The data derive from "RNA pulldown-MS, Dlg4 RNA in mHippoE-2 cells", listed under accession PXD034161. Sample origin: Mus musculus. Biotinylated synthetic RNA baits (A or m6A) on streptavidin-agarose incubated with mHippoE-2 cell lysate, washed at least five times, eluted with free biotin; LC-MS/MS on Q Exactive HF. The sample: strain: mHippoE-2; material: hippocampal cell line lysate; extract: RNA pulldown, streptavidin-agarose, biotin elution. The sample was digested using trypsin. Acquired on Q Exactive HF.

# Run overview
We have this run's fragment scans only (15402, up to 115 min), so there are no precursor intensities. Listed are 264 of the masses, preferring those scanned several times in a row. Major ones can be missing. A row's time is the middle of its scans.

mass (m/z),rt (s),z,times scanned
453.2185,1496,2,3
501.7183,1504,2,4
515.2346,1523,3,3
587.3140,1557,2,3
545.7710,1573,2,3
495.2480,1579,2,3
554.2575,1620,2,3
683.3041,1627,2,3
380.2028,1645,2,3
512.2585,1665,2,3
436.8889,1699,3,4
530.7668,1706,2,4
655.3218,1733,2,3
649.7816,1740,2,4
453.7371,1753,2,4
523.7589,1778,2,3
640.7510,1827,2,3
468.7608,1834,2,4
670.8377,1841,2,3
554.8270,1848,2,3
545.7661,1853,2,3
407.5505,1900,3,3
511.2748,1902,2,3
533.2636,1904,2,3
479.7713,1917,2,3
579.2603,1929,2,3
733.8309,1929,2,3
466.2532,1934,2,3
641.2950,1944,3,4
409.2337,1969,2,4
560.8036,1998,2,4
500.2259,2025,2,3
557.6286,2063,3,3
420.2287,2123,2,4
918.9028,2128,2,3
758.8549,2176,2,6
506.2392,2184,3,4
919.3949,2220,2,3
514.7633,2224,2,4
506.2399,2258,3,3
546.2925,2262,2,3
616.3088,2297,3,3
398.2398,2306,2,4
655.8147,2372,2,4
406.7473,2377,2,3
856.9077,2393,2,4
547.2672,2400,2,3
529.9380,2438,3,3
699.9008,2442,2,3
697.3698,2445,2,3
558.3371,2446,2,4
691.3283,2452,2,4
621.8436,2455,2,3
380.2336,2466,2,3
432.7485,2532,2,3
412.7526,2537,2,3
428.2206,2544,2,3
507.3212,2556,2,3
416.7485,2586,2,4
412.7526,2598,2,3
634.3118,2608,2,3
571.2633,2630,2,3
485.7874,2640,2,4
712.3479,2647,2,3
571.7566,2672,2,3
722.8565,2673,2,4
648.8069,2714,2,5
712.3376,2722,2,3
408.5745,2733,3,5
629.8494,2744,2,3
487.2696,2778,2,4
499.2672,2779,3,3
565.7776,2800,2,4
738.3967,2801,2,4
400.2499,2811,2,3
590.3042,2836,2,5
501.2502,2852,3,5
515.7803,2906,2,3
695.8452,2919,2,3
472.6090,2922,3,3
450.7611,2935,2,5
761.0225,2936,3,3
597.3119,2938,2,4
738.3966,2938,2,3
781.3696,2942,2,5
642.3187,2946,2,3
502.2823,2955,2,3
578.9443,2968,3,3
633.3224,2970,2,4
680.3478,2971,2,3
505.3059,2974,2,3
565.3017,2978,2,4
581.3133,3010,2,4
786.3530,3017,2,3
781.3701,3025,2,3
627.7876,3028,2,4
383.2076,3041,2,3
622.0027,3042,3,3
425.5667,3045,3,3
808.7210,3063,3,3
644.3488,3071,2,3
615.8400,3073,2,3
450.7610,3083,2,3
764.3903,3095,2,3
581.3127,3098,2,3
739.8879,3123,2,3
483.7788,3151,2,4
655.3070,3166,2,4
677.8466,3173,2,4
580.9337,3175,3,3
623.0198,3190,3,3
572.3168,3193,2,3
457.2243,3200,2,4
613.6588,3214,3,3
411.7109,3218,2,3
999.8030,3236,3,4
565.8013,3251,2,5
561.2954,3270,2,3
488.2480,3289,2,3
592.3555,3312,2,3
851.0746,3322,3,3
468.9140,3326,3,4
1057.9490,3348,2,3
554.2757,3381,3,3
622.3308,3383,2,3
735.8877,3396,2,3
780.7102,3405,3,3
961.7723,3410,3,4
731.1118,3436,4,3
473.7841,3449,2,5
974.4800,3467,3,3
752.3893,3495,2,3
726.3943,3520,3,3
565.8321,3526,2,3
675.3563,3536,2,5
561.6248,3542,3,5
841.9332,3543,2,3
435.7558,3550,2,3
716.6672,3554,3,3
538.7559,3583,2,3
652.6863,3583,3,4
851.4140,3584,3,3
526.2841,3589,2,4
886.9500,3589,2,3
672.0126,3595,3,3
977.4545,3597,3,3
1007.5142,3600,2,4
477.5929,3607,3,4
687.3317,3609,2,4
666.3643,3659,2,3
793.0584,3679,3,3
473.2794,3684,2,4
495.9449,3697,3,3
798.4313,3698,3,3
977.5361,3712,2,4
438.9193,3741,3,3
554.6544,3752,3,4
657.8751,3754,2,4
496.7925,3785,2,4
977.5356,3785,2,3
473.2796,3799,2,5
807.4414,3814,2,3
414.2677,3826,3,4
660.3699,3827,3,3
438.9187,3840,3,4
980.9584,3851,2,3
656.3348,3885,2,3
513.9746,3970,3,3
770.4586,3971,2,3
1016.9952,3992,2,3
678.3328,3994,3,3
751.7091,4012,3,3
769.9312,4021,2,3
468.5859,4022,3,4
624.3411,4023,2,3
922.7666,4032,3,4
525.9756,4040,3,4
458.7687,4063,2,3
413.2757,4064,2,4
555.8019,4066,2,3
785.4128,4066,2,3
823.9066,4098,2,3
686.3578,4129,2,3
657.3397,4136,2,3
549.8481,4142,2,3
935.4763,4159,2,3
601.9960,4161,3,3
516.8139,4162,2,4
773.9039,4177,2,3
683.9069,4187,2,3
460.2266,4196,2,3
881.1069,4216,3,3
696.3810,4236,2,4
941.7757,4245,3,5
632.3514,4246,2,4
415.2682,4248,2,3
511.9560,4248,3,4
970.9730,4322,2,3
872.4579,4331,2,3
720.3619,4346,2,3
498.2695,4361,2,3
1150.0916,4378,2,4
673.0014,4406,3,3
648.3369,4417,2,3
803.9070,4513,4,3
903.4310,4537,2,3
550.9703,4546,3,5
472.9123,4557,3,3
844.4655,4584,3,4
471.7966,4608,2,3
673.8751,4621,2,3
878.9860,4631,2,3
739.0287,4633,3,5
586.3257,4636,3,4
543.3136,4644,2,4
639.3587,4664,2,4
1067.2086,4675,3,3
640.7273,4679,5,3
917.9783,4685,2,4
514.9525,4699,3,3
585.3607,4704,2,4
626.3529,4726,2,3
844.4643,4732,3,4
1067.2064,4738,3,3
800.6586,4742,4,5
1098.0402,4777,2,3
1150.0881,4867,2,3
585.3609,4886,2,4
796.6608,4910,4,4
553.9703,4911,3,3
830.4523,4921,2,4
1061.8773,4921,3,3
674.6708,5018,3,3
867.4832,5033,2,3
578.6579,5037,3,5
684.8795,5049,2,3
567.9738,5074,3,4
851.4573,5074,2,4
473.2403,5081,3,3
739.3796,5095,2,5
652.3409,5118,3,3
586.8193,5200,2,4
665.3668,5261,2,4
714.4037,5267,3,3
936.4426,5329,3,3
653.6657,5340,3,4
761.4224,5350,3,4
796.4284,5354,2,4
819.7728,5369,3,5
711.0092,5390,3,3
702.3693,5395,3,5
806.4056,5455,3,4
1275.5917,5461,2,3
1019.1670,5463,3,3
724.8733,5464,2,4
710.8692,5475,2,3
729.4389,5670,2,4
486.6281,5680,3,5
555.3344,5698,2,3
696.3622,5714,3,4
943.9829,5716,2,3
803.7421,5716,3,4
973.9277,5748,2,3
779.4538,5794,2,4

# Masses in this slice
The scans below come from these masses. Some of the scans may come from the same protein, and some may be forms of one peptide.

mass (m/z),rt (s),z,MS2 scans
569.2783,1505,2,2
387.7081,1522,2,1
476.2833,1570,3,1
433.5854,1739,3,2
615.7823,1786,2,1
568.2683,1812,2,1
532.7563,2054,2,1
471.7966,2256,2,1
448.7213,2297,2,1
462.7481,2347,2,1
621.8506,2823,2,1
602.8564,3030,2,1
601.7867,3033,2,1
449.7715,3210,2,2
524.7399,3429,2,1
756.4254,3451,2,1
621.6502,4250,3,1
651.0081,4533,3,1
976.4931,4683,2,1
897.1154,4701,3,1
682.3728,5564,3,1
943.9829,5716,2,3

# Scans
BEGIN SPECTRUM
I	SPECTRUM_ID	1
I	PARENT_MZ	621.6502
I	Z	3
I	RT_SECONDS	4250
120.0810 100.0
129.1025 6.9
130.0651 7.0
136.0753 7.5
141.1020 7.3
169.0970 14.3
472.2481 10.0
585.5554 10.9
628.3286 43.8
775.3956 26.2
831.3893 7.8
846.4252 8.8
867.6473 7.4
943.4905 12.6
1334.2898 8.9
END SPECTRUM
Interpretation: EAEKPAFFPAFPTEGPK, good
Labelled peaks: 628.33: y(6) | 775.40: y(7) | 846.43: y(8) | 943.49: y(9) | 472.25: y(9) 2+ | 129.10: y(1)-H2O | 141.10: internal PA-CO | 169.10: internal PA | 120.08: imm(F)

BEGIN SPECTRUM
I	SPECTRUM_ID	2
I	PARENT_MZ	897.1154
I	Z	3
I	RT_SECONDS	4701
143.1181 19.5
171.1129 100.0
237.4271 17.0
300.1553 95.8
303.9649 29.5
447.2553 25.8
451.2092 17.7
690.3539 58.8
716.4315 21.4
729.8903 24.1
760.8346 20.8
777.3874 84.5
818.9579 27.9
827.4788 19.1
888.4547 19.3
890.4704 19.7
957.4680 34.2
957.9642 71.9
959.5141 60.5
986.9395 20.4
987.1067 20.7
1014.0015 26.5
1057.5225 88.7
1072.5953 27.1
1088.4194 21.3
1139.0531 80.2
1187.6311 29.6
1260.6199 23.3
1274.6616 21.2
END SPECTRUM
Interpretation: no confident match

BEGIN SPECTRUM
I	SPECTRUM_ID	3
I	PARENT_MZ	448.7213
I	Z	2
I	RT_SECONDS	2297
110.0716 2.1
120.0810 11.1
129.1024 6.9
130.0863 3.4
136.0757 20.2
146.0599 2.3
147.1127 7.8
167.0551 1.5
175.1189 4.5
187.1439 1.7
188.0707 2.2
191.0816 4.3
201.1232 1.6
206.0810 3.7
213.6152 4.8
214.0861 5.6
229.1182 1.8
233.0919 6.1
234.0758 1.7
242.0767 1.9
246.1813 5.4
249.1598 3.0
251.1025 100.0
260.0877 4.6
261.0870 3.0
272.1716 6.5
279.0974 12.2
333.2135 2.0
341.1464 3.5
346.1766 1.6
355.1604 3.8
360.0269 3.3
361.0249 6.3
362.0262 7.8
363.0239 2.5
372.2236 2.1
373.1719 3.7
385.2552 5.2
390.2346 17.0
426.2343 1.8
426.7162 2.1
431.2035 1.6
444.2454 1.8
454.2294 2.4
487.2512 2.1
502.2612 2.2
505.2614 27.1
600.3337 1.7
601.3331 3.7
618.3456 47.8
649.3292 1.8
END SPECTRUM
Interpretation: DYLDGSVK, firm
Labelled peaks: 147.11: y(1) | 246.18: y(2) | 333.21: y(3) | 390.23: y(4) | 505.26: y(5) | 618.35: y(6) | 279.10: b(2) | 129.10: y(1)-H2O | 130.09: y(1)-NH3 | 372.22: y(4)-H2O | 487.25: y(5)-H2O | 600.33: y(6)-H2O | 261.09: b(2)-H2O | 251.10: a(2) | 201.12: internal LD-CO | 229.12: internal LD | 242.08: internal DGS-H2O | 260.09: internal DGS | 373.17: internal LDGS | 136.08: imm(Y)

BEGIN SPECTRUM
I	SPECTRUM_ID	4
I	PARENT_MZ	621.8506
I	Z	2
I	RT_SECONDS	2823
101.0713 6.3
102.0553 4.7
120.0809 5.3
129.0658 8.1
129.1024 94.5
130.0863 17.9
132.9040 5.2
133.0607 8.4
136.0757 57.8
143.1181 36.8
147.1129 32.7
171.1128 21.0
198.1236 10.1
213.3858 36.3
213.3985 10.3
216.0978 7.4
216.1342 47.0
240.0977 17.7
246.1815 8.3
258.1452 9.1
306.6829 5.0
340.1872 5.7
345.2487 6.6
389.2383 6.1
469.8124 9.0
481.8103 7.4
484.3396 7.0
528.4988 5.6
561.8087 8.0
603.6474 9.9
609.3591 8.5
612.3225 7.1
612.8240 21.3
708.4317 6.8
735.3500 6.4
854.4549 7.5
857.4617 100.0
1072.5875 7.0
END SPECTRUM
Interpretation: GLSKPLEELEK, firm
Labelled peaks: 147.11: y(1) | 389.24: y(3) | 857.46: y(7) | 1072.59: y(9) | 171.11: b(2) | 258.15: b(3) | 854.45: b(8) | 129.10: y(1)-H2O | 130.09: y(1)-NH3 | 143.12: a(2) | 340.19: internal PLE | 102.06: imm(E)

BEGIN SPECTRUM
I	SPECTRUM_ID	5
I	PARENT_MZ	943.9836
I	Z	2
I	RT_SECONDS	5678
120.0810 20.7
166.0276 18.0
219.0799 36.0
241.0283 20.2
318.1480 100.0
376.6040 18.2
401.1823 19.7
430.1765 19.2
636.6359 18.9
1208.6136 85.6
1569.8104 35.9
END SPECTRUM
Interpretation: M(ox)LGMYVPDRFALKSSR, tentative; else MLGM(ox)YVPDRFALKSSR, speculative
The doubt is over which residue is modified.
Labelled peaks (best match): 1569.81: y(13) | 318.15: b(3) | 120.08: imm(F)

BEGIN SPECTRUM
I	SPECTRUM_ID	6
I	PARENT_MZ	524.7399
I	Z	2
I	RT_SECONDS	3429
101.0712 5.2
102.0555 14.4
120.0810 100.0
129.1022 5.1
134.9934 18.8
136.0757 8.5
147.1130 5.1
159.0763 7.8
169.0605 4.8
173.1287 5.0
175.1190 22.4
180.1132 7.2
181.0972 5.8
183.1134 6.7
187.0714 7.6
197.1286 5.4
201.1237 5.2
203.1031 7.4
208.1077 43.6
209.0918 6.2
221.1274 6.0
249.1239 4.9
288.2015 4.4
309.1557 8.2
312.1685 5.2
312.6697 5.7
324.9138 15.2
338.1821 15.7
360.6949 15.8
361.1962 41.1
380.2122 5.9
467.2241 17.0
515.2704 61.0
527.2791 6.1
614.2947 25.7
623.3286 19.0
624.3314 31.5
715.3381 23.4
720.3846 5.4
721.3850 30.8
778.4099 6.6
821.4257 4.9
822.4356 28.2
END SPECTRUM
Interpretation: EGFTFEYR, firm
Labelled peaks: 175.12: y(1) | 338.18: y(2) | 467.22: y(3) | 614.29: y(4) | 715.34: y(5) | 187.07: b(2) | 169.06: b(2)-H2O | 102.06: a(1) | 159.08: a(2) | 120.08: imm(F) | 136.08: imm(Y)

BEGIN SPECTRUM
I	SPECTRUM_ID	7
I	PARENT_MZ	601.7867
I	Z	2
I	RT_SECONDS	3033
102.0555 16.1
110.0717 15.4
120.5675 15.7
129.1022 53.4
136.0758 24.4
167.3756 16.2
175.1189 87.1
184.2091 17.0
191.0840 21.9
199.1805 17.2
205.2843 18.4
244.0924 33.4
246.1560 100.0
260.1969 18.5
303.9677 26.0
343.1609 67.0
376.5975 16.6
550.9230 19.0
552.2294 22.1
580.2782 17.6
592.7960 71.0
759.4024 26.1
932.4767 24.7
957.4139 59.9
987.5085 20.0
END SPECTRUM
Interpretation: no peptide assigned

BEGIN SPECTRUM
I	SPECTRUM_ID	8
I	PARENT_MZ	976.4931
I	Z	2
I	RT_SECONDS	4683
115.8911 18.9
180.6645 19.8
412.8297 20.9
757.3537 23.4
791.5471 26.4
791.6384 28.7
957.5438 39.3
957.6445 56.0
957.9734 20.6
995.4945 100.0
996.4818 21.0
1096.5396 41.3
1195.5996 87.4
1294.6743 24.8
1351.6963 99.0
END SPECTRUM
Interpretation: LDDGSIGVVTPYADQVFR, good
Labelled peaks: 995.49: y(8) | 1096.54: y(9) | 1195.60: y(10) | 1294.67: y(11) | 1351.70: y(12)

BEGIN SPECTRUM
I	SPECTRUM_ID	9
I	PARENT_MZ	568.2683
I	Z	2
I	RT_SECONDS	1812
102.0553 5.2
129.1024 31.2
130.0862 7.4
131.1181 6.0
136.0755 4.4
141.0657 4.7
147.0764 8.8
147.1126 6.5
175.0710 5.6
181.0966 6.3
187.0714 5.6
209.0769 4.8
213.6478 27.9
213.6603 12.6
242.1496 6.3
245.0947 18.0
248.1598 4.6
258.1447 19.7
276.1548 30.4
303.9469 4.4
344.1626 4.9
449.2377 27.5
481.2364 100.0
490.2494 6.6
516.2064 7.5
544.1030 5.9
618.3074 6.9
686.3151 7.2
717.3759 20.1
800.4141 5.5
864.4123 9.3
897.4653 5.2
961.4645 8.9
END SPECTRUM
Interpretation: SSPM(ox)VQVDEK, firm
Labelled peaks: 147.11: y(1) | 276.15: y(2) | 490.25: y(4) | 618.31: y(5) | 717.38: y(6) | 864.41: y(7) | 961.46: y(8) | 481.24: y(8) 2+ | 175.07: b(2) | 129.10: y(1)-H2O | 130.09: y(1)-NH3 | 258.14: y(2)-H2O | 800.41: y(7)-CH4SO | 897.47: y(8)-CH4SO | 449.24: y(8)-CH4SO 2+ | 147.08: a(2) | 245.09: internal PM(ox) | 344.16: internal PM(ox)V | 686.32: internal PM(ox)VQVD | 102.06: imm(E)

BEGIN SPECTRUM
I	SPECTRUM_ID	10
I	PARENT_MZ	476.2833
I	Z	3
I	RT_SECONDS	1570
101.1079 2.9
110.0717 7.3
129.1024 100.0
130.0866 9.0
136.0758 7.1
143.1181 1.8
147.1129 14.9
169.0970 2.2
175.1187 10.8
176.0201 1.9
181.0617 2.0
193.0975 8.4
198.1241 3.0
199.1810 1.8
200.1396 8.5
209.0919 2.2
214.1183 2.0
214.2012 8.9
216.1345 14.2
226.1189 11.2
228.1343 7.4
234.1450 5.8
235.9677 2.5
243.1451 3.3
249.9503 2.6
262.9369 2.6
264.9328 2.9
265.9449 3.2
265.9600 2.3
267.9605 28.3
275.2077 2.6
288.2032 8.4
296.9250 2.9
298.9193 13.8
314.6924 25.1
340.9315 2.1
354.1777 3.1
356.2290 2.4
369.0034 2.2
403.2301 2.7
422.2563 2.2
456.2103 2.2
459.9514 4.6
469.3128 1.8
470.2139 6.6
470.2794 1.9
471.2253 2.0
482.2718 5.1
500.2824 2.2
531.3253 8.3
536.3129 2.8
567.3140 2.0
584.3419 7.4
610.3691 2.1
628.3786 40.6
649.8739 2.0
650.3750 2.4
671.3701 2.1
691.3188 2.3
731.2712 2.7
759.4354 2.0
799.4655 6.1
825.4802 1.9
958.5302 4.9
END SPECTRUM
Interpretation: KNILDSKPAANKK, firm
Labelled peaks: 147.11: y(1) | 275.21: y(2) | 531.33: y(5) | 628.38: y(6) | 314.69: y(6) 2+ | 422.26: y(8) 2+ | 958.53: y(9) | 536.31: y(10) 2+ | 649.87: y(12) 2+ | 243.15: b(2) | 356.23: b(3) | 469.31: b(4) | 584.34: b(5) | 671.37: b(6) | 799.47: b(7) | 129.10: y(1)-H2O | 130.09: y(1)-NH3 | 226.12: b(2)-NH3 | 567.31: b(5)-NH3 | 101.11: a(1) | 470.28: precursor-H2O 3+ | 354.18: internal PAAN | 482.27: internal PAANK | 650.38: y(12) 2+ isotope

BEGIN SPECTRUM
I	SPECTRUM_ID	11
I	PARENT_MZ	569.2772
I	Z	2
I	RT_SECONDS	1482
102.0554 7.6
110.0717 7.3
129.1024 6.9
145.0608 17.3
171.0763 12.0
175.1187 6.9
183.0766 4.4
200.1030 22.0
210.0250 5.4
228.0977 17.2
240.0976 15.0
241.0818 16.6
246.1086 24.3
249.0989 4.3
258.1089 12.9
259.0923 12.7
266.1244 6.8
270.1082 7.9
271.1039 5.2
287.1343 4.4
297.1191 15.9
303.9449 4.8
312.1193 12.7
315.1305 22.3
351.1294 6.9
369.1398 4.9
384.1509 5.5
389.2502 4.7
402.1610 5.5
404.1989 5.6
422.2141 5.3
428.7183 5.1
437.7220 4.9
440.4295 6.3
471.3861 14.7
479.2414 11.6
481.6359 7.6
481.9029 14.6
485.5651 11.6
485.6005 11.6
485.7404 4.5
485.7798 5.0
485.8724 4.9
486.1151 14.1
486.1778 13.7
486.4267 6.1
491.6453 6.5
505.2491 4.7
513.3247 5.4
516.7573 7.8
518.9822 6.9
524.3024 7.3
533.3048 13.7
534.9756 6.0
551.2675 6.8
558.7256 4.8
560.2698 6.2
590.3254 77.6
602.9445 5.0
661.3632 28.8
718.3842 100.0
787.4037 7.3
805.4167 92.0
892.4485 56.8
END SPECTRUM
Interpretation: SGTSSGAGGSITR, firm
Labelled peaks: 175.12: y(1) | 389.25: y(3) | 533.30: y(5) | 590.33: y(6) | 661.36: y(7) | 718.38: y(8) | 805.42: y(9) | 892.45: y(10) | 145.06: b(2) | 246.11: b(3) | 787.40: y(9)-H2O | 437.72: y(10)-H2O 2+ | 516.76: y(12)-H2O 2+ | 228.10: b(3)-H2O | 315.13: b(4)-H2O | 402.16: b(5)-H2O | 560.27: precursor-H2O 2+

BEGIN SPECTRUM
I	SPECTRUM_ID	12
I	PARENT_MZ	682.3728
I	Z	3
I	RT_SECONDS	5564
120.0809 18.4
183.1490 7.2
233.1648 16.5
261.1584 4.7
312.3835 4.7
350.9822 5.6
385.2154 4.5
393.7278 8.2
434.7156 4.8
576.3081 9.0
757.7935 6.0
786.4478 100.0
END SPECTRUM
Interpretation: LFQENSLLNSLPLNSLSR, tentative
Labelled peaks: 576.31: y(5) | 786.45: y(7) | 393.73: y(7) 2+ | 261.16: b(2) | 385.22: y(7)-NH3 2+ | 233.16: a(2) | 120.08: imm(F)

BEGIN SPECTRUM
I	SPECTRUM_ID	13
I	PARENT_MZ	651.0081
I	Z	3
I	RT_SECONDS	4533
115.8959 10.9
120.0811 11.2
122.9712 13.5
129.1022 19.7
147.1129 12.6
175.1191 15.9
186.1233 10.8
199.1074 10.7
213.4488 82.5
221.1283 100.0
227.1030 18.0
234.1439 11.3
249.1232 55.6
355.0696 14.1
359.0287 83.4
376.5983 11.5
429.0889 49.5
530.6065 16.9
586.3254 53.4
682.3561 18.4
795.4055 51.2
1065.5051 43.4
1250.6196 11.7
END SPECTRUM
Interpretation: TFLPELGKPDIEFTESK, good
Labelled peaks: 147.11: y(1) | 234.14: y(2) | 1065.51: y(9) | 1250.62: y(11) | 682.36: y(12) 2+ | 795.41: y(14) 2+ | 530.61: y(14) 3+ | 249.12: b(2) | 129.10: y(1)-H2O | 221.13: a(2) | 186.12: internal GK | 199.11: internal PE-CO | 227.10: internal PE | 120.08: imm(F)

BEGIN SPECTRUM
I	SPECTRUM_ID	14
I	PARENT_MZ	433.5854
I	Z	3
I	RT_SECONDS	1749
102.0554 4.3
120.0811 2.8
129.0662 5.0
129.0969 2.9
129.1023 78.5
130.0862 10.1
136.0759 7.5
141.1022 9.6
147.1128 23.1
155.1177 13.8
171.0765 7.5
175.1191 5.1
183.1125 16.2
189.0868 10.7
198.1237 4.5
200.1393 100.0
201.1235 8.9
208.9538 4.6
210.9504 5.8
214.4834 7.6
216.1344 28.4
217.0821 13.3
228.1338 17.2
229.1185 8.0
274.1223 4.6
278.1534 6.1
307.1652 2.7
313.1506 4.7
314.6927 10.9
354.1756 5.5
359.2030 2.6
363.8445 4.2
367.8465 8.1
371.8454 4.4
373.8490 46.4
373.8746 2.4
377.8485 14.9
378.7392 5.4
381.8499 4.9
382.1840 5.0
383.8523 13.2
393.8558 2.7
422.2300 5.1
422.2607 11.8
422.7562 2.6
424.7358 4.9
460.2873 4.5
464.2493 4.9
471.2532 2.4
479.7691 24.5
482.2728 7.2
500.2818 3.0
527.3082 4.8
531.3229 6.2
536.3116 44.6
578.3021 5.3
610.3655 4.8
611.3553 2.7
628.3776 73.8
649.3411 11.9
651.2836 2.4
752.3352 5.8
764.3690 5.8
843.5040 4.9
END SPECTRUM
Against scan 10, this peptide measures about 128.09 Da lighter. Shared peaks include scan 10's y(1), y(5), y(6), y(6) 2+ and y(10) 2+. Moved by the same mass: that scan's b(3) to 228.13 (b(2) here).
Interpretation: NILDSKPAANKK, firm
Labelled peaks: 147.11: y(1) | 460.29: y(4) | 531.32: y(5) | 628.38: y(6) | 314.69: y(6) 2+ | 378.74: y(7) 2+ | 843.50: y(8) | 479.77: y(9) 2+ | 536.31: y(10) 2+ | 228.13: b(2) | 129.10: y(1)-H2O | 130.09: y(1)-NH3 | 611.36: y(6)-NH3 | 471.25: y(9)-NH3 2+ | 527.31: y(10)-H2O 2+ | 200.14: a(2) | 198.12: internal SK-H2O | 201.12: internal LD-CO | 216.13: internal SK | 229.12: internal LD | 354.18: internal PAAN | 482.27: internal PAANK

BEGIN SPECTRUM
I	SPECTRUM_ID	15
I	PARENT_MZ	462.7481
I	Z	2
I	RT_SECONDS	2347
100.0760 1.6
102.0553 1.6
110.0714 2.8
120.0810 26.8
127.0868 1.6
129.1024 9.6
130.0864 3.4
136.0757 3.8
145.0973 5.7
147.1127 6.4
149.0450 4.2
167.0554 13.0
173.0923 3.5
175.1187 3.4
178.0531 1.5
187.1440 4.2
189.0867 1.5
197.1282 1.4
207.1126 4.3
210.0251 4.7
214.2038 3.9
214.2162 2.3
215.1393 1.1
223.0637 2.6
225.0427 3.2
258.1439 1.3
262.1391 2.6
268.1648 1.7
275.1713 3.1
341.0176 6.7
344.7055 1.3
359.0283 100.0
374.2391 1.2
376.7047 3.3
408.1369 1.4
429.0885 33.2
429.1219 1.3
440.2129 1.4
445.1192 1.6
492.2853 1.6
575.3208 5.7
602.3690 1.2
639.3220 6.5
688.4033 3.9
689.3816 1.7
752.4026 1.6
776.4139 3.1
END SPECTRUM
Interpretation: ATIM(ox)VM(ox)VK, good
Labelled peaks: 147.11: y(1) | 492.29: y(4) | 639.32: y(5) | 752.40: y(6) | 376.70: y(6) 2+ | 173.09: b(2) | 129.10: y(1)-H2O | 130.09: y(1)-NH3 | 575.32: y(5)-CH4SO | 688.40: y(6)-CH4SO | 344.71: y(6)-CH4SO 2+ | 268.16: b(3)-H2O | 145.10: a(2)

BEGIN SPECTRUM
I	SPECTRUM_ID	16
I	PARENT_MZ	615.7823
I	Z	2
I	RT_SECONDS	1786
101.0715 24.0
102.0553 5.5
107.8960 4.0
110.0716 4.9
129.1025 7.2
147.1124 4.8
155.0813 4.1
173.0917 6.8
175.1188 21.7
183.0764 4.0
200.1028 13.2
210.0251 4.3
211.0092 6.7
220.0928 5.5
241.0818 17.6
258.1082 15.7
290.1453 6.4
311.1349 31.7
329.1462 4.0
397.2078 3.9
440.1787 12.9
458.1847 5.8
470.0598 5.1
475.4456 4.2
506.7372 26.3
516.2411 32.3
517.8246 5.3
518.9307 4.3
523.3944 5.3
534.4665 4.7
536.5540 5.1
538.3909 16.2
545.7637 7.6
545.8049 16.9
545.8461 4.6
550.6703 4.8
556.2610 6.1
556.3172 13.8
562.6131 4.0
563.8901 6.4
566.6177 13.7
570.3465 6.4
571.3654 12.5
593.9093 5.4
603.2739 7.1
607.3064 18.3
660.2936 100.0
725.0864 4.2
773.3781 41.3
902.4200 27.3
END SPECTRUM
Interpretation: EAQELGSPEDR, firm
Labelled peaks: 175.12: y(1) | 290.15: y(2) | 516.24: y(4) | 603.27: y(5) | 660.29: y(6) | 773.38: y(7) | 902.42: y(8) | 329.15: b(3) | 458.18: b(4) | 506.74: y(9)-H2O 2+ | 183.08: b(2)-H2O | 311.13: b(3)-H2O | 440.18: b(4)-H2O | 102.06: a(1) | 173.09: a(2) | 200.10: internal AQ | 258.11: internal QE | 101.07: imm(Q)

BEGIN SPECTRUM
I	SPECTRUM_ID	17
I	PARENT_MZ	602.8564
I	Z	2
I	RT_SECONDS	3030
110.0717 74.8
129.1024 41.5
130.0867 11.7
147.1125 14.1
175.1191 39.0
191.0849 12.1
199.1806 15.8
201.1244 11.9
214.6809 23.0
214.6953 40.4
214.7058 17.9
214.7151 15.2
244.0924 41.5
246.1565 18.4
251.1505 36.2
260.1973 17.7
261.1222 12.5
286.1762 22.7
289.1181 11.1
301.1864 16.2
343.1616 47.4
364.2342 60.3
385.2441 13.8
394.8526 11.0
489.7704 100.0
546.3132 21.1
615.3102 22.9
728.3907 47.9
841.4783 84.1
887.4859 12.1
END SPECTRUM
Interpretation: ILHLLGQEGPK, firm
Labelled peaks: 147.11: y(1) | 301.19: y(3) | 615.31: y(6) | 728.39: y(7) | 841.48: y(8) | 489.77: y(9) 2+ | 546.31: y(10) 2+ | 364.23: b(3) | 129.10: y(1)-H2O | 130.09: y(1)-NH3 | 199.18: a(2) | 251.15: internal LH | 110.07: imm(H)

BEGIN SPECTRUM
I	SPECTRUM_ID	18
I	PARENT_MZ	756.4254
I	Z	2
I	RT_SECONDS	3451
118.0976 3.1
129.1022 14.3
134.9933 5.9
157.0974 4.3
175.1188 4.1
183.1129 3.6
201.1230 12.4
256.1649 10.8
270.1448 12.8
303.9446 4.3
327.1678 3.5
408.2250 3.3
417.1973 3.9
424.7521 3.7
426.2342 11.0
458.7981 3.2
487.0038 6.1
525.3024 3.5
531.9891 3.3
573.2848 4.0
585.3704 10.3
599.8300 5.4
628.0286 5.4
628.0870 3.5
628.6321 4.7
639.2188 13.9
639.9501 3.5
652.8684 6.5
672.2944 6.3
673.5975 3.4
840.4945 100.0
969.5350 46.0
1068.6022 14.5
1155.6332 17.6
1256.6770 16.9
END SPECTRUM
Interpretation: GVVTSVEPGTPTVLR, firm
Labelled peaks: 175.12: y(1) | 585.37: y(5) | 840.49: y(8) | 969.54: y(9) | 1068.60: y(10) | 1155.63: y(11) | 1256.68: y(12) | 157.10: b(2) | 256.16: b(3) | 426.23: b(5)-H2O | 525.30: b(6)-H2O | 129.10: a(2) | 183.11: internal VT-H2O | 201.12: internal VT | 417.20: internal TSVE

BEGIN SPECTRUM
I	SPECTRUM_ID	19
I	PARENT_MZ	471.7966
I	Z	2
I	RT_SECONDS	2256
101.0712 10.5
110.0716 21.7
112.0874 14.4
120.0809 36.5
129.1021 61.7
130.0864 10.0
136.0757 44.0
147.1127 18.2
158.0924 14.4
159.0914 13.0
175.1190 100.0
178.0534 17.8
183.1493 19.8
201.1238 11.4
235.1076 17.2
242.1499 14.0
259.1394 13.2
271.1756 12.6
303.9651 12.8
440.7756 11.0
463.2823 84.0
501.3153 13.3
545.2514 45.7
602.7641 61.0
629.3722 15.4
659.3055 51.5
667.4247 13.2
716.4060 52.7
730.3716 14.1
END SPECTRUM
Interpretation: unassigned

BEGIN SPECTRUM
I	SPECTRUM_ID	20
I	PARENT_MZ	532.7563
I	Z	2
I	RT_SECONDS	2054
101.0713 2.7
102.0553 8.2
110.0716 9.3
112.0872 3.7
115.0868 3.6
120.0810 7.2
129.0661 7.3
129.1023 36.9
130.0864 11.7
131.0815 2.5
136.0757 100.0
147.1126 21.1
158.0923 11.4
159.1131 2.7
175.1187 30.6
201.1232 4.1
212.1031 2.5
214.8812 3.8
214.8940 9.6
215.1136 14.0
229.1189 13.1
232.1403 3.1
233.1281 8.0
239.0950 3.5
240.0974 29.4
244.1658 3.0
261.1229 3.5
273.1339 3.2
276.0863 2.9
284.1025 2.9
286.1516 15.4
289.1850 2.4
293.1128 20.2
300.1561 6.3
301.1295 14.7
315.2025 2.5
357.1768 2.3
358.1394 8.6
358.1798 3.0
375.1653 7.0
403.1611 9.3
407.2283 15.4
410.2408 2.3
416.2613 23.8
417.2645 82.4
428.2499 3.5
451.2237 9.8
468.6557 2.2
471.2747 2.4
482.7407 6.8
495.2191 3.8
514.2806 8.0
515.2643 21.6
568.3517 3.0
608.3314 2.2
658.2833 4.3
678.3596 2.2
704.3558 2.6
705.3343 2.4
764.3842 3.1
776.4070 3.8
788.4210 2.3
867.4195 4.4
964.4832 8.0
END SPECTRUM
Interpretation: YHELDPYK, good
Labelled peaks: 147.11: y(1) | 407.23: y(3) | 764.38: y(6) | 451.22: y(7) 2+ | 301.13: b(2) | 658.28: b(5) | 129.10: y(1)-H2O | 130.09: y(1)-NH3 | 273.13: a(2) | 495.22: internal HELD | 102.06: imm(E) | 110.07: imm(H) | 136.08: imm(Y)

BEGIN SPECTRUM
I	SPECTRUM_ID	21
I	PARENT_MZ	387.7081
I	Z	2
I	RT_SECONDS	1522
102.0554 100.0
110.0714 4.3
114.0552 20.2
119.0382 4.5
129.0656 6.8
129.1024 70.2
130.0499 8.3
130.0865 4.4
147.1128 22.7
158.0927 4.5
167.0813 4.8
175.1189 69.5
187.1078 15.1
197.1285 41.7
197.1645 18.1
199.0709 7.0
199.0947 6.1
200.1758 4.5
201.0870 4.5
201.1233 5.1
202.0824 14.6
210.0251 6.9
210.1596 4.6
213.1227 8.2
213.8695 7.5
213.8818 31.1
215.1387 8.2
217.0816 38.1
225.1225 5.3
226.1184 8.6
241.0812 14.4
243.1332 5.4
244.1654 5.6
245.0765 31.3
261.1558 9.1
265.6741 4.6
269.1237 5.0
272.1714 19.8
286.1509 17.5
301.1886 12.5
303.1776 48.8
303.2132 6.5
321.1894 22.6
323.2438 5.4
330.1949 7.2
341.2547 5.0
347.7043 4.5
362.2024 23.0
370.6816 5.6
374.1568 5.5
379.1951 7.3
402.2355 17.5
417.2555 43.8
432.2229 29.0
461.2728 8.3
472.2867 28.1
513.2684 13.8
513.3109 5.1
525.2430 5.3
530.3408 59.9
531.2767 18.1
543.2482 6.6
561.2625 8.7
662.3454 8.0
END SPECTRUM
Interpretation: ELETGPK via the M+1 peak, good
Labelled peaks: 147.11: y(1) | 244.17: y(2) | 301.19: y(3) | 402.24: y(4) | 531.28: y(5) | 243.13: b(2) | 129.10: y(1)-H2O | 130.09: y(1)-NH3 | 513.27: y(5)-H2O | 225.12: b(2)-H2O | 102.06: a(1) | 215.14: a(2)

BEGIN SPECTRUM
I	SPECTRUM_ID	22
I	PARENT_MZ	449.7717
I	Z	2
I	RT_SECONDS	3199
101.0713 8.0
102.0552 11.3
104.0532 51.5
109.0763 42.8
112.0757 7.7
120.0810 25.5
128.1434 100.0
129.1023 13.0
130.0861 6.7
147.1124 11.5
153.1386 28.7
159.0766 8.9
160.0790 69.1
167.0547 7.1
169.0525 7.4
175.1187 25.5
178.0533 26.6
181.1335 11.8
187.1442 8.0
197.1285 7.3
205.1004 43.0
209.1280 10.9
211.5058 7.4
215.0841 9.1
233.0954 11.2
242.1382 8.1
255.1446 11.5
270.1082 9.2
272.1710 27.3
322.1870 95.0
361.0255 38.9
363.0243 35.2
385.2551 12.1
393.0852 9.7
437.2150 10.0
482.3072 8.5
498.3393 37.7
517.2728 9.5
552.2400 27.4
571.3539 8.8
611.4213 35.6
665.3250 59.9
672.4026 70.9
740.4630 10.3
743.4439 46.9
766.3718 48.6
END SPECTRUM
Interpretation: ASELLLPR, firm
Labelled peaks: 175.12: y(1) | 272.17: y(2) | 385.26: y(3) | 498.34: y(4) | 611.42: y(5) | 740.46: y(6) | 159.08: b(2) | 255.14: y(2)-NH3 | 270.11: b(3)-H2O | 102.06: imm(E)

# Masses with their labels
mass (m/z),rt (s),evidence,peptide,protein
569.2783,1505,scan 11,SGTSSGAGGSITR,Ncor2
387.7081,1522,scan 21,ELETGPK via the M+1 peak,-
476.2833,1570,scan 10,KNILDSKPAANKK,Coro1c
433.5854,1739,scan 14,NILDSKPAANKK,Coro1c
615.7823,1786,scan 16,EAQELGSPEDR,Arhgef2
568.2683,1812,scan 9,SSPM(ox)VQVDEK,Larp4
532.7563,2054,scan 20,YHELDPYK,Znhit6
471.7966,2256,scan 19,no label,-
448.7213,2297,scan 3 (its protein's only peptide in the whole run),DYLDGSVK,L factor type I (LF1) (rests on one peptide)
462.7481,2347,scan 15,ATIM(ox)VM(ox)VK,Atp6ap2
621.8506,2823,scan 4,GLSKPLEELEK,Ncor2
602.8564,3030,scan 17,ILHLLGQEGPK,Copg1
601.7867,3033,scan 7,no label,-
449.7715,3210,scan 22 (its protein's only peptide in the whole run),ASELLLPR,Haus5 (rests on one peptide)
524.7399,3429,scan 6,EGFTFEYR,Cnot3
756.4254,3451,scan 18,GVVTSVEPGTPTVLR,Ncor2
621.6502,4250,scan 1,EAEKPAFFPAFPTEGPK,Ncor2
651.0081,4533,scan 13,TFLPELGKPDIEFTESK,Ncor2
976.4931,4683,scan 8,LDDGSIGVVTPYADQVFR,Helz
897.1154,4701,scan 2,no label,-
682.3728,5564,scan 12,LFQENSLLNSLPLNSLSR (uncertain),"Atp6ap2, if the peptide is right"
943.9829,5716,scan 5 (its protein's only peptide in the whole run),M(ox)LGMYVPDRFALKSSR (only a guess),"Prdm5, if the peptide is right (rests on one peptide)"

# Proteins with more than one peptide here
- Scans 1, 4, 11, 13 and 18: 5 peptides of Nuclear receptor corepressor 2 (Ncor2, Q9WU42). These scans cover residues 90-106, 1031-1047, 1482-1494, 1840-1854 and 2024-2034 of its 2472 residues.
- Scans 10 and 14: 2 peptides of Coronin-1C (Coro1c, Q9WUM4). These scans cover residues 407-419 of its 474 residues.